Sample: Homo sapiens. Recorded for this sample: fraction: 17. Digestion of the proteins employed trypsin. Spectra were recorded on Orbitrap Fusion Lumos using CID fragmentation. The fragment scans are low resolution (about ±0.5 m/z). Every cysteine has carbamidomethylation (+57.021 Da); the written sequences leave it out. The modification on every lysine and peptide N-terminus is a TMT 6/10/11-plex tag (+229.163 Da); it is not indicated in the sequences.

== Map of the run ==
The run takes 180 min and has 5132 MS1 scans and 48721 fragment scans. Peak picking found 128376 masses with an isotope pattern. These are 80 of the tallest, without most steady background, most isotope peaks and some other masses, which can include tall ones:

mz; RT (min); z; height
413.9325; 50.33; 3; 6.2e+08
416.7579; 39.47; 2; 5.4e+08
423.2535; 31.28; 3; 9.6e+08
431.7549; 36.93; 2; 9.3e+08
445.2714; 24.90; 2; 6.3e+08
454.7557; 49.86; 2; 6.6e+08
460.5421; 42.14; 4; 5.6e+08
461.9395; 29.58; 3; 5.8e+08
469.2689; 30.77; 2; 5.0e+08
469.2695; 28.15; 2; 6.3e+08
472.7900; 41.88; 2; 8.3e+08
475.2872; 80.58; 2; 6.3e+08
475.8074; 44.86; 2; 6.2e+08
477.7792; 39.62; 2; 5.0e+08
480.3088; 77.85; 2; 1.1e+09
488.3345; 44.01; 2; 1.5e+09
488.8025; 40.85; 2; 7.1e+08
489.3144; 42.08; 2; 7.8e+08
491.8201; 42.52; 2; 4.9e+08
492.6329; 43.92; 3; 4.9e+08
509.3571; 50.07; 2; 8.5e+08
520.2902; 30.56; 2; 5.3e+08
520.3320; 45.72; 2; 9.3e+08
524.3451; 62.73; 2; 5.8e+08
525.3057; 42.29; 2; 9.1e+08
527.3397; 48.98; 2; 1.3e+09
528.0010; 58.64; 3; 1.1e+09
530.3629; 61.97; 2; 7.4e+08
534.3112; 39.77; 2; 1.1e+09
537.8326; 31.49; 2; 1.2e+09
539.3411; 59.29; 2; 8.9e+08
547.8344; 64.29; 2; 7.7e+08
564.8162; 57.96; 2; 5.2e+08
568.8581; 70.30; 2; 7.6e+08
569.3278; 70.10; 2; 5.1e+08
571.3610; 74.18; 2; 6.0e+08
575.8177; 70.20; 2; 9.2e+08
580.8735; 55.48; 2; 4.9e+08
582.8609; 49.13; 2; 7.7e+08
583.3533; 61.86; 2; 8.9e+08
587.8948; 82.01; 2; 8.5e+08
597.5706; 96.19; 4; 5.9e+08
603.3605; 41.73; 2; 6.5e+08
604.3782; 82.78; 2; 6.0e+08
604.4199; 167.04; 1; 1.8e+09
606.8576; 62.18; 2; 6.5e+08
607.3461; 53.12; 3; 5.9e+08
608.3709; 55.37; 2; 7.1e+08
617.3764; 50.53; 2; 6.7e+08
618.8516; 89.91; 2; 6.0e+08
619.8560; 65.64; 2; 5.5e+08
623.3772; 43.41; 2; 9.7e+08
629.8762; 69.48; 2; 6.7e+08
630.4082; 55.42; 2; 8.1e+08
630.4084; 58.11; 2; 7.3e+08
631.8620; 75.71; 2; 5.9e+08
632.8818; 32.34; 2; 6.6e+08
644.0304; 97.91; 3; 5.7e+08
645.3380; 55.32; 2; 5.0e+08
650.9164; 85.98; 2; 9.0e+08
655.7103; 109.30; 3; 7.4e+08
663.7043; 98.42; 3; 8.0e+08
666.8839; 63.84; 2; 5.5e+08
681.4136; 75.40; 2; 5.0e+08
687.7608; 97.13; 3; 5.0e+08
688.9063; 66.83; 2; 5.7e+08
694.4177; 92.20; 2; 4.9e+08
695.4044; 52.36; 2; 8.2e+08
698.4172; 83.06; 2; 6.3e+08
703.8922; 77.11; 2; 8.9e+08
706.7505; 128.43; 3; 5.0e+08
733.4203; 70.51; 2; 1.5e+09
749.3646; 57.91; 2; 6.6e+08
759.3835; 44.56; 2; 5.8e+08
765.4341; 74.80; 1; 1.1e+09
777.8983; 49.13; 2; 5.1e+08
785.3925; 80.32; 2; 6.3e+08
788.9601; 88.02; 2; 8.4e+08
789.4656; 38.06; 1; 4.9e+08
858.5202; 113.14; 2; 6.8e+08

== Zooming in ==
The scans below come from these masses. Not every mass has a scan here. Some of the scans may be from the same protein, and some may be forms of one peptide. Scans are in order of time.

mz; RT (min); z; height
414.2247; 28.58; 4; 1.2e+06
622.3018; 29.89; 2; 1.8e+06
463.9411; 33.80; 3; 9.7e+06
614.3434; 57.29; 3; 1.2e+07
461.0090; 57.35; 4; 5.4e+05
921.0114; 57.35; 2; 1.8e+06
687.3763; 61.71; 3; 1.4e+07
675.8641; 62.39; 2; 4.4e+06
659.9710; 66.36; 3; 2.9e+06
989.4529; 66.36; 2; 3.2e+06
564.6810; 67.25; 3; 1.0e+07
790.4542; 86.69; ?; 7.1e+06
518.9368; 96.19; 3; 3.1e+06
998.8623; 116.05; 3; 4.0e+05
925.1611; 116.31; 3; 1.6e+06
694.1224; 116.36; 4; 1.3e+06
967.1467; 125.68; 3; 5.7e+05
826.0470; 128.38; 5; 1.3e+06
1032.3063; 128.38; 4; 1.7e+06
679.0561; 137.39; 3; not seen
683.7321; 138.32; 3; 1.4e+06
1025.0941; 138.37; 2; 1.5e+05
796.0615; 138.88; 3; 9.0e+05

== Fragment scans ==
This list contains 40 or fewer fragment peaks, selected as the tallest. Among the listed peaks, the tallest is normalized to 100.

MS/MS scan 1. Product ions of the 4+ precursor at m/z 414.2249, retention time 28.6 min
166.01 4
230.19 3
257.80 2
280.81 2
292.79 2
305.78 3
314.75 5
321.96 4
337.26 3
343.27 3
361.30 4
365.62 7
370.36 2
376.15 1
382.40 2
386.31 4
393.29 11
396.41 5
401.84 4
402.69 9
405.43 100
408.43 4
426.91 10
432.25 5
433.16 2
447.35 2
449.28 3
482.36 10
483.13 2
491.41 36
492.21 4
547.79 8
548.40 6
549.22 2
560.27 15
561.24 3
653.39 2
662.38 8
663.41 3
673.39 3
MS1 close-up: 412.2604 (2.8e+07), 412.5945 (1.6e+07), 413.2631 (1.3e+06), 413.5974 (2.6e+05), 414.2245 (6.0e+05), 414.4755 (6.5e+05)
Putative peptide: SDQLEMHHAK - high
From: Coiled-coil domain-containing protein 186 (CCDC186, Q7Z3E2)
Peak labels: 401.84 [b5^2]; 426.91 [y5^2]; 432.25 [b2]; 433.16 [b2 isotope]; 447.35 [y2]; 482.36 [y6-18^2]; 491.41 [y6^2]; 547.79 [y7^2]; 560.27 [b3]; 561.24 [b3 isotope]; 673.39 [b4]

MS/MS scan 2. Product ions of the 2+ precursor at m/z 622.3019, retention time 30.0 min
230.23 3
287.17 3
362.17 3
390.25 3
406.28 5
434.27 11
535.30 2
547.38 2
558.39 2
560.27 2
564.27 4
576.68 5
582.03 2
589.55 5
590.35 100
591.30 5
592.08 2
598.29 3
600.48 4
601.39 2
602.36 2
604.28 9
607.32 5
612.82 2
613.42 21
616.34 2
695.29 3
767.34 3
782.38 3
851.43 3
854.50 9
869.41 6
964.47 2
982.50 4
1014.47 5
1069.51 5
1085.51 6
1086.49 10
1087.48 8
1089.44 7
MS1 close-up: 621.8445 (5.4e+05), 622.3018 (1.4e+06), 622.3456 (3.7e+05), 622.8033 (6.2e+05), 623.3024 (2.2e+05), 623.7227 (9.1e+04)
Putative peptide: CSSMSSLSR - high
From: Protein transport protein Sec16A (SEC16A, O15027)
Peak labels: 362.17 [a1]; 390.25 [b1]; 564.27 [b3]; 613.42 [precursor-18^2]; 695.29 [b4]; 767.34 [y7]; 782.38 [b5]; 851.43 [b6-18]; 854.50 [y8]; 869.41 [b6]; 964.47 [b7-18]; 982.50 [b7]; 1069.51 [b8]

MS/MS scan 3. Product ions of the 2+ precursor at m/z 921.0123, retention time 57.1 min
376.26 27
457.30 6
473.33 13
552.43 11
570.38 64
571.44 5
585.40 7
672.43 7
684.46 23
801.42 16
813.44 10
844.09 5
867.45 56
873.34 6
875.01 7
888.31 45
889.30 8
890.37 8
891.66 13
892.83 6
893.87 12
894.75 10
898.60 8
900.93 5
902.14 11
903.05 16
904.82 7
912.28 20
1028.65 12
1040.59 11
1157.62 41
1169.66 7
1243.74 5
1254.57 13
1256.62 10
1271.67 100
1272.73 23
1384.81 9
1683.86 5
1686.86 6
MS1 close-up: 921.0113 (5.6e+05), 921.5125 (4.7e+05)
Putative peptide: GGIGASENLENPPK - high
From: Protein transport protein Sec16A (SEC16A, O15027)
Peak labels: 376.26 [y1]; 457.30 [b3]; 473.33 [y2]; 552.43 [y3-18]; 570.38 [y3]; 571.44 [y3 isotope]; 585.40 [b5]; 672.43 [b6]; 684.46 [y4]; 801.42 [b7]; 813.44 [y5]; 898.60 [b8-17]; 912.28 [precursor-18^2]; 1028.65 [b9]; 1040.59 [y7]; 1157.62 [b10]; 1169.66 [y8]; 1243.74 [a11]; 1254.57 [b11-17]; 1256.62 [y9]; 1271.67 [b11]; 1272.73 [b11 isotope]; 1384.81 [y11]

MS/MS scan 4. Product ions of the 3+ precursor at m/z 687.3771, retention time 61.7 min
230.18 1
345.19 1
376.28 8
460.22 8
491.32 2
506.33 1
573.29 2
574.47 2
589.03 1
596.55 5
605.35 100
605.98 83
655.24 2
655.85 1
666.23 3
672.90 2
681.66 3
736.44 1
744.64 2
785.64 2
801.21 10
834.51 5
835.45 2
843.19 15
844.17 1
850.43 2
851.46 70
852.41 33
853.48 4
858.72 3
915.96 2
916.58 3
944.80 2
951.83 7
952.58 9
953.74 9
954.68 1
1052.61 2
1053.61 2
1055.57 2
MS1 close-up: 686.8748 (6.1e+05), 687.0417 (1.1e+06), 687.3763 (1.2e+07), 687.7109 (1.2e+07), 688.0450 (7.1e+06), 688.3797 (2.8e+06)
Putative peptide: DDIYDPTYKDK - high
From: Stearoyl-CoA desaturase (SCD, O00767)
Peak labels: 376.28 [y1]; 460.22 [b2]; 573.29 [b3]; 596.55 [y6-18^2]; 605.35 [y6^2]; 681.66 [precursor-18^3]; 744.64 [y8^2]; 785.64 [b9^2]; 801.21 [y9^2]; 843.19 [b10^2]; 851.46 [b5]; 852.41 [b5 isotope]; 858.72 [y10^2]

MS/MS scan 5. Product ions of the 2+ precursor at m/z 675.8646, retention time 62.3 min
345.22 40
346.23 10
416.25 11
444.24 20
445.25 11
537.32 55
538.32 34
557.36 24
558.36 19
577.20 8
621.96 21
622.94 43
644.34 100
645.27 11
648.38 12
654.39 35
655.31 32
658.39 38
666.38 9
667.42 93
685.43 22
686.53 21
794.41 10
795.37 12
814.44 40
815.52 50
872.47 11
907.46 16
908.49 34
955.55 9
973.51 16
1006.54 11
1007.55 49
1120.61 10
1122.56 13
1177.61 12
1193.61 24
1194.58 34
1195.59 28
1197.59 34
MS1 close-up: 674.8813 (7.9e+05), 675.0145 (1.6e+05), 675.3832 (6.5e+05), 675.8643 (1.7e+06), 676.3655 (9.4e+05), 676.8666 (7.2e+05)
Putative peptide: DVLQEGTFGR - high
From: Tyrosine-protein kinase RYK (RYK, P34925)
Peak labels: 345.22 [b1]; 416.25 [a2]; 444.24 [b2]; 537.32 [y5]; 557.36 [b3]; 648.38 [y6-18]; 666.38 [y6]; 685.43 [b4]; 794.41 [y7]; 814.44 [b5]; 907.46 [y8]; 955.55 [b7-17]; 1006.54 [y9]

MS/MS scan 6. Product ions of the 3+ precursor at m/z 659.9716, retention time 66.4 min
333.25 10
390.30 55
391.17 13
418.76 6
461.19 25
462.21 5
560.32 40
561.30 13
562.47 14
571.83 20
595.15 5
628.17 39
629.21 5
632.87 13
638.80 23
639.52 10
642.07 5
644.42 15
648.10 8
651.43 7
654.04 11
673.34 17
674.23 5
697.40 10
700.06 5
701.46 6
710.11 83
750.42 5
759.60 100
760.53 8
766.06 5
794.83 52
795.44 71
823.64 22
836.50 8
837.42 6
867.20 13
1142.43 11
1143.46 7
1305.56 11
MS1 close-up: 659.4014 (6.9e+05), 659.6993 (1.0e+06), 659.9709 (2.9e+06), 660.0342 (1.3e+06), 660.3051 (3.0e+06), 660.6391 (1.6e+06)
Putative peptide: CCFSGDGEYIVAGSAR - fairly high
From: Retinoblastoma-binding protein 5 (RBBP5, Q15291)
Peak labels: 333.25 [y3]; 390.30 [y4]; 391.17 [y4 isotope]; 418.76 [y8^2]; 461.19 [y5]; 462.21 [y5 isotope]; 560.32 [y6]; 561.30 [y6 isotope]; 571.83 [b8^2]; 644.42 [b9-18^2]; 673.34 [y7]; 674.23 [y7 isotope]; 697.40 [b3]; 710.11 [b10^2]; 750.42 [b11-18^2]; 759.60 [b11^2]; 794.83 [y15^2 or b12^2]; 823.64 [b13^2]; 836.50 [y8]; 867.20 [b14^2]; 1142.43 [b8]; 1143.46 [b8 isotope]; 1305.56 [b9]

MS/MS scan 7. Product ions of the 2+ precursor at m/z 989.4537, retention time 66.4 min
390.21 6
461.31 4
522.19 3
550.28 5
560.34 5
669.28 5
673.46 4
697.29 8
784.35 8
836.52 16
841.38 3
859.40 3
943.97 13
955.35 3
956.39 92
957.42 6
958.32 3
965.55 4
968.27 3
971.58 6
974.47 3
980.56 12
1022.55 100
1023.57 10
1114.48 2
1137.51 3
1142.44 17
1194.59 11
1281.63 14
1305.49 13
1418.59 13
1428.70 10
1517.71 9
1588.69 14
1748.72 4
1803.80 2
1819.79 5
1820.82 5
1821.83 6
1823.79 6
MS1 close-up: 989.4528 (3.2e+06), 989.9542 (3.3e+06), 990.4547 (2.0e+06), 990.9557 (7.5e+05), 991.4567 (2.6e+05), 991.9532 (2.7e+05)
The same neutral mass as scan 6, in a different charge state and at about the same time. Recurring here: that scan's b3, b8, b9, y5, y6, y7 and y8.
Putative peptide: CCFSGDGEYIVAGSAR - high
From: Retinoblastoma-binding protein 5 (RBBP5, Q15291)
Peak labels: 461.31 [y5]; 522.19 [a2]; 550.28 [b2]; 560.34 [y6]; 669.28 [a3]; 673.46 [y7]; 697.29 [b3]; 784.35 [b4]; 836.52 [y8]; 841.38 [b5]; 956.39 [b6]; 957.42 [b6 isotope]; 965.55 [y9]; 980.56 [precursor-18^2]; 1022.55 [y10]; 1023.57 [y10 isotope]; 1114.48 [a8]; 1137.51 [y11]; 1142.44 [b8]; 1194.59 [y12]; 1281.63 [y13]; 1305.49 [b9]; 1418.59 [b10]; 1428.70 [y14]; 1517.71 [b11]; 1588.69 [y15 or b12]; 1803.80 [b15]

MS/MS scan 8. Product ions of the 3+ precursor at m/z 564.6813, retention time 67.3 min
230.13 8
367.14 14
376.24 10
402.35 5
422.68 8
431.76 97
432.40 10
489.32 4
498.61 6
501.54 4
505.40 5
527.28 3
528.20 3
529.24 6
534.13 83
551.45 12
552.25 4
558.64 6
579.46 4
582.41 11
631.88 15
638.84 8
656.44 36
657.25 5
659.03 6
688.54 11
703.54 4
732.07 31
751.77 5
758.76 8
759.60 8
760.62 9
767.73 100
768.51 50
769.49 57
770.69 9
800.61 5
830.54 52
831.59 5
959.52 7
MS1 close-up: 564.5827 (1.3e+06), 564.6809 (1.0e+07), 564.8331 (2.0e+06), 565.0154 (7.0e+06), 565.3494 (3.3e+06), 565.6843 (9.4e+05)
Putative peptide: SIVWDEKK - high
From: Protein transport protein Sec16A (SEC16A, O15027)
Peak labels: 367.14 [y2^2]; 376.24 [y1]; 402.35 [a2]; 431.76 [y3^2]; 489.32 [y4^2]; 529.24 [b3]; 582.41 [y5^2]; 631.88 [y6^2]; 659.03 [b7^2]; 688.54 [y7^2]; 830.54 [b5]; 831.59 [b5 isotope]; 959.52 [b6]

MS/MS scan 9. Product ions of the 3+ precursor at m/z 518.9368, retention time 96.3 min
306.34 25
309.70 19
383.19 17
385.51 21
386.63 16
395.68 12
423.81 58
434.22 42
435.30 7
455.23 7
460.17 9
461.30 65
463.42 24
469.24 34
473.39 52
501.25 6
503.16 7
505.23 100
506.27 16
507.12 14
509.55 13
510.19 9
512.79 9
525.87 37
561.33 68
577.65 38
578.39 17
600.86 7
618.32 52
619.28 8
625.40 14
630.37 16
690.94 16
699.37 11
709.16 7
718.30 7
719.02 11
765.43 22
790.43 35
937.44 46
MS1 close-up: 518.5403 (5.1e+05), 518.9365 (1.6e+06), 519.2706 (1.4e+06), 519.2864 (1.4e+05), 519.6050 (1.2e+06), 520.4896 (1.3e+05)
Putative peptide: LGTECFLAQMR - high
From: Centromere/kinetochore protein zw10 homolog (ZW10, O43264)
Peak labels: 309.70 [y5^2]; 383.19 [y6^2]; 395.68 [b5^2]; 434.22 [y3]; 435.30 [y3 isotope]; 463.42 [y7^2]; 469.24 [b6^2]; 473.39 [a3]; 501.25 [b3]; 505.23 [y4]; 506.27 [y4 isotope]; 525.87 [b7^2]; 561.33 [b8^2]; 578.39 [y9^2]; 618.32 [y5]; 619.28 [y5 isotope]; 625.40 [b9^2]; 630.37 [b4]; 690.94 [b10^2]; 765.43 [y6]; 790.43 [b5]; 937.44 [b6]

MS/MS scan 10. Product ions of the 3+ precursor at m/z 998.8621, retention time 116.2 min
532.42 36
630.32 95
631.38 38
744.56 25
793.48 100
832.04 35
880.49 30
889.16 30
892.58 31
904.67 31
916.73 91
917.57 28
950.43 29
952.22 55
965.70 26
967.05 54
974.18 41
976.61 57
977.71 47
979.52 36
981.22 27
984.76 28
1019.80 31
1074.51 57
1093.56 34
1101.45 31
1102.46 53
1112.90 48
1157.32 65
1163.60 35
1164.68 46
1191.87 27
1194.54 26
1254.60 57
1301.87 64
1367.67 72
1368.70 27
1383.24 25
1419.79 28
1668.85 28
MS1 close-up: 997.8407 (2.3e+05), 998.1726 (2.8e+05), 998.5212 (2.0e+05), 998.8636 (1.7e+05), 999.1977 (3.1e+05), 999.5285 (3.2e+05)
Putative peptide: YWVDVTVAPNNISCAVISEDKR - fairly high
From: Tripartite motif-containing protein 5 (TRIM5, Q9C035)
Peak labels: 532.42 [y2]; 793.48 [b4]; 892.58 [b5]; 916.73 [y14^2]; 952.22 [y15^2]; 976.61 [y6]; 1101.45 [y18^2 or b18-18^2]; 1163.60 [b8]; 1301.87 [y21^2]

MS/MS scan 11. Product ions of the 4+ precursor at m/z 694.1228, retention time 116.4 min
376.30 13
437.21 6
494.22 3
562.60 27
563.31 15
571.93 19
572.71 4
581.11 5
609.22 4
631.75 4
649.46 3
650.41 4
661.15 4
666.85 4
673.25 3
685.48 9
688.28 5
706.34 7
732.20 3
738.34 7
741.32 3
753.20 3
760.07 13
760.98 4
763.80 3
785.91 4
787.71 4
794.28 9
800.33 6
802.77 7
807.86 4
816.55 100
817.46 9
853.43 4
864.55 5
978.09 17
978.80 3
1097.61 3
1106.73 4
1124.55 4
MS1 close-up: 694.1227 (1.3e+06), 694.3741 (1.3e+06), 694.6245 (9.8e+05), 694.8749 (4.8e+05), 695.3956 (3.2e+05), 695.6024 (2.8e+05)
Putative peptide: TFAADHNYLQQLPPEIGSWK - high
From: Erbin (ERBIN, Q96RT1)
Peak labels: 376.30 [y1]; 562.60 [y2]; 571.93 [y8^2]; 649.46 [y3]; 706.34 [y4]; 760.07 [b11^2]; 816.55 [b12^2]; 978.09 [b15^2]; 1106.73 [b18^2]; 1124.55 [y8-18]

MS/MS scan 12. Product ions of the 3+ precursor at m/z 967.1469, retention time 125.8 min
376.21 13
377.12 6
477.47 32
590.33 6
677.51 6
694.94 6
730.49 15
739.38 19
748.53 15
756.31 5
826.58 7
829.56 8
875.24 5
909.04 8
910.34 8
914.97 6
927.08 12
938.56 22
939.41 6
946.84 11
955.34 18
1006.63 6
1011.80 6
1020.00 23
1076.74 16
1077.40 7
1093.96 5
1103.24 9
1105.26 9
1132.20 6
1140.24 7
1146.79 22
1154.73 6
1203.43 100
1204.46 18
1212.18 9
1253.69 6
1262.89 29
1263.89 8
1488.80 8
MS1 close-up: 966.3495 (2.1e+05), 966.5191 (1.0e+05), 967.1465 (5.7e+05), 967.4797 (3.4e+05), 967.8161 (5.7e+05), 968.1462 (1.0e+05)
Putative peptide: TDFYDQCNDVGLM(+15.99)AYLGTITK - fairly high
From: COP9 signalosome complex subunit 6 (COPS6, Q7L5N1)
Peak labels: 376.21 [y1]; 477.47 [y2]; 590.33 [y3]; 694.94 [b9^2]; 730.49 [y5-18]; 748.53 [y5]; 829.56 [b12^2]; 938.56 [b14^2]; 1020.00 [b15^2]; 1076.74 [b16^2]; 1105.26 [b17^2]; 1146.79 [b18-18^2]; 1203.43 [b19-18^2]; 1212.18 [b19^2]; 1253.69 [b20-18^2]; 1262.89 [b20^2]

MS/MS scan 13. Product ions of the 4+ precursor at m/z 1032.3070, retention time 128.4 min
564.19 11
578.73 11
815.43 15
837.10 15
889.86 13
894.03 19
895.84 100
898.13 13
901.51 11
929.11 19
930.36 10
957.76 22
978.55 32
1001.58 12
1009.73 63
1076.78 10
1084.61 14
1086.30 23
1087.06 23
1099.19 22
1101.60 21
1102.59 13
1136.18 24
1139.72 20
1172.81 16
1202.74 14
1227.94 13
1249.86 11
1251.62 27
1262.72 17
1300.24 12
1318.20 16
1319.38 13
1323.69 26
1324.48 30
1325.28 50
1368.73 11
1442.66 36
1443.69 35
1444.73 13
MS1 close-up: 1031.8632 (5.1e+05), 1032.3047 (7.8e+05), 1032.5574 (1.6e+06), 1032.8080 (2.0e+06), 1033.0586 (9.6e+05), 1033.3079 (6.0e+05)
Putative peptide: LSGSARPQELVGTFIQQEVGKPEDEASGSFFK - fairly high
From: Protein transport protein Sec16A (SEC16A, O15027)
Peak labels: 837.10 [b14^2]; 895.84 [b21^3]; 901.51 [y6]; 929.11 [y13^2]; 957.76 [b16^2]; 978.55 [y14^2]; 1084.61 [y8-17]; 1086.30 [b18^2]; 1101.60 [y8]; 1102.59 [y8 isotope]; 1227.94 [y18^2]; 1251.62 [b10-17]; 1442.66 [y11]; 1443.69 [y11 isotope]

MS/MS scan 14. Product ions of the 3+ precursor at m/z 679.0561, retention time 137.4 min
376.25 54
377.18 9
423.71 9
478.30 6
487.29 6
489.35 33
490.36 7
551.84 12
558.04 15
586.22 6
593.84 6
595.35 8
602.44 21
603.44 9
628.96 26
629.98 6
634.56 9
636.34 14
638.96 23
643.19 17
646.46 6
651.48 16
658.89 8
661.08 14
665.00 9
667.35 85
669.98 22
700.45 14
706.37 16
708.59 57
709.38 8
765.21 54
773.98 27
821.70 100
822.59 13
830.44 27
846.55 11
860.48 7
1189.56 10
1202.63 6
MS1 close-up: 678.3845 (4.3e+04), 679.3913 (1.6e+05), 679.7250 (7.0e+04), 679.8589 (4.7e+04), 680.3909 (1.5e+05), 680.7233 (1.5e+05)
Putative peptide: Q(+0.98)VCEIIESPLFLK - fairly high
From: COP9 signalosome complex subunit 6 (COPS6, Q7L5N1)
Peak labels: 376.25 [y1]; 377.18 [y1 isotope]; 423.71 [y5^2]; 478.30 [b6-18^2]; 487.29 [b6^2]; 489.35 [y2]; 490.36 [y2 isotope]; 551.84 [b7^2]; 586.22 [b8-18^2]; 595.35 [b8^2]; 636.34 [y3]; 700.45 [b10^2 or y10-18^2]; 765.21 [b11-18^2]; 773.98 [b11^2]; 821.70 [b12-18^2]; 846.55 [y5]; 860.48 [b5]; 1189.56 [b8]

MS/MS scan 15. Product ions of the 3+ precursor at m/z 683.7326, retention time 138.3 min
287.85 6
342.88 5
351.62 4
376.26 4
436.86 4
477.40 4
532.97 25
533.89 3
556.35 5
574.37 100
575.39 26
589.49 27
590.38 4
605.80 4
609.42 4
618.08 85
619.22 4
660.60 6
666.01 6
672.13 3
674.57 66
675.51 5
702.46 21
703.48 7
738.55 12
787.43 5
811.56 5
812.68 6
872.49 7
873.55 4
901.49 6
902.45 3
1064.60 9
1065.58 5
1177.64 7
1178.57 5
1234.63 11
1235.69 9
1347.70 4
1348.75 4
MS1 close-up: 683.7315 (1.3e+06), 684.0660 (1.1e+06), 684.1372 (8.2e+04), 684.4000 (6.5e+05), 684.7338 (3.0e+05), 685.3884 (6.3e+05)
Putative peptide: LEMALNYLGIQPTK - high
From: Syntaxin-binding protein 4 (STXBP4, Q6ZWJ1)
Peak labels: 287.85 [y3^2]; 351.62 [y4^2]; 376.26 [y1]; 436.86 [y6^2]; 477.40 [y2]; 532.97 [b7^2]; 556.35 [y3-18]; 574.37 [y3]; 575.39 [y3 isotope]; 589.49 [b8^2]; 618.08 [b9^2]; 674.57 [b10^2]; 702.46 [y4]; 703.48 [y4 isotope]; 738.55 [b11^2]; 787.43 [b5]; 872.49 [y6]; 873.55 [y6 isotope]; 901.49 [b6]; 902.45 [b6 isotope]; 1064.60 [b7]; 1065.58 [b7 isotope]; 1177.64 [b8]; 1178.57 [b8 isotope]; 1234.63 [b9]; 1235.69 [b9 isotope]; 1347.70 [b10]

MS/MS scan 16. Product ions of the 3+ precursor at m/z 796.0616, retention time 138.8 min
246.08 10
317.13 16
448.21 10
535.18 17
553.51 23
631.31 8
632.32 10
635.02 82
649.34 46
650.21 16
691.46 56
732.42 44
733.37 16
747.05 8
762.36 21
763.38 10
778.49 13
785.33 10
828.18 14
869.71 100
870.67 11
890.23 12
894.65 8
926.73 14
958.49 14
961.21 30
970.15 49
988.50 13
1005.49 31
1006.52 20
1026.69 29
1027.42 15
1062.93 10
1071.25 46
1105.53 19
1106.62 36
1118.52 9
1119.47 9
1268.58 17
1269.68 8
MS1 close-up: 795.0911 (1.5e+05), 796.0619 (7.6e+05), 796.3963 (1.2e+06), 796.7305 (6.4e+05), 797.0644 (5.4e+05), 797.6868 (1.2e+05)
Putative peptide: GATSWPEFYIDQLNSMAAR - high
From: Disheveled-associated activator of morphogenesis 1 (DAAM1, Q9Y4D1)
Peak labels: 246.08 [y2]; 317.13 [y3]; 448.21 [y4]; 535.18 [y5]; 553.51 [b8^2]; 631.31 [y6-18]; 632.32 [y11-18^2 or y6-17]; 635.02 [b9^2]; 649.34 [y6]; 650.21 [y6 isotope]; 691.46 [b10^2]; 732.42 [b5]; 733.37 [b5 isotope]; 762.36 [y7]; 763.38 [y7 isotope]; 828.18 [y14^2]; 869.71 [b13^2]; 926.73 [b14^2]; 958.49 [b7]; 961.21 [b15-18^2]; 970.15 [b15^2]; 1005.49 [y9]; 1006.52 [y9 isotope]; 1026.69 [b16-18^2]; 1071.25 [b17^2]; 1105.53 [b8]; 1106.62 [b18^2]; 1118.52 [y10]; 1268.58 [b9]; 1269.68 [b9 isotope]

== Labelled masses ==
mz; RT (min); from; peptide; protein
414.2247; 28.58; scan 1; SDQLEMHHAK; CCDC186
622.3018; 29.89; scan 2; CSSMSSLSR; SEC16A
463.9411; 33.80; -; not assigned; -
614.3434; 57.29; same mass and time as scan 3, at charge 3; GGIGASENLENPPK; SEC16A
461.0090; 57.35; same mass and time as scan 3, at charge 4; GGIGASENLENPPK; SEC16A
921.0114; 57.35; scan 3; GGIGASENLENPPK; SEC16A
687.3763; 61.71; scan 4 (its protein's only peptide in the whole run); DDIYDPTYKDK; SCD (rests on one peptide)
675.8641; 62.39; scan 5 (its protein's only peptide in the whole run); DVLQEGTFGR; RYK (rests on one peptide)
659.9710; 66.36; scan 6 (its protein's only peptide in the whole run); CCFSGDGEYIVAGSAR; RBBP5 (rests on one peptide)
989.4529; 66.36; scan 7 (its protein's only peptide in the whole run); CCFSGDGEYIVAGSAR; RBBP5 (rests on one peptide)
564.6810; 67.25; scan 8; SIVWDEKK; SEC16A
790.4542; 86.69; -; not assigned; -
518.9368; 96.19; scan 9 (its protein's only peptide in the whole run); LGTECFLAQMR; ZW10 (rests on one peptide)
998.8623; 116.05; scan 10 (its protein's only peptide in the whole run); YWVDVTVAPNNISCAVISEDKR; TRIM5 (rests on one peptide)
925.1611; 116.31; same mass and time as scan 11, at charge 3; TFAADHNYLQQLPPEIGSWK; ERBIN
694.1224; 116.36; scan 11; TFAADHNYLQQLPPEIGSWK; ERBIN
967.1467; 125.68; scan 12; TDFYDQCNDVGLM(+15.99)AYLGTITK; COPS6
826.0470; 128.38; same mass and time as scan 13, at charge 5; LSGSARPQELVGTFIQQEVGKPEDEASGSFFK; SEC16A
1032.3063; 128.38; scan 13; LSGSARPQELVGTFIQQEVGKPEDEASGSFFK; SEC16A
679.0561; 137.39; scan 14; Q(+0.98)VCEIIESPLFLK; COPS6
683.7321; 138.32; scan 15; LEMALNYLGIQPTK; STXBP4
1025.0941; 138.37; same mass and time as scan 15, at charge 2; LEMALNYLGIQPTK; STXBP4
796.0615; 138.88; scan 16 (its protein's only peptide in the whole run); GATSWPEFYIDQLNSMAAR; DAAM1 (rests on one peptide)

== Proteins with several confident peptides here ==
- Scans 2, 3, 8 and 13: 4 peptides of Protein transport protein Sec16A (SEC16A, O15027). These scans cover residues 533-564, 783-796, 2130-2137 and 2293-2301 of its 2357 residues.
- Scans 12 and 14: 2 peptides of COP9 signalosome complex subunit 6 (COPS6, Q7L5N1). These scans cover residues 141-153 and 277-297 of its 327 residues.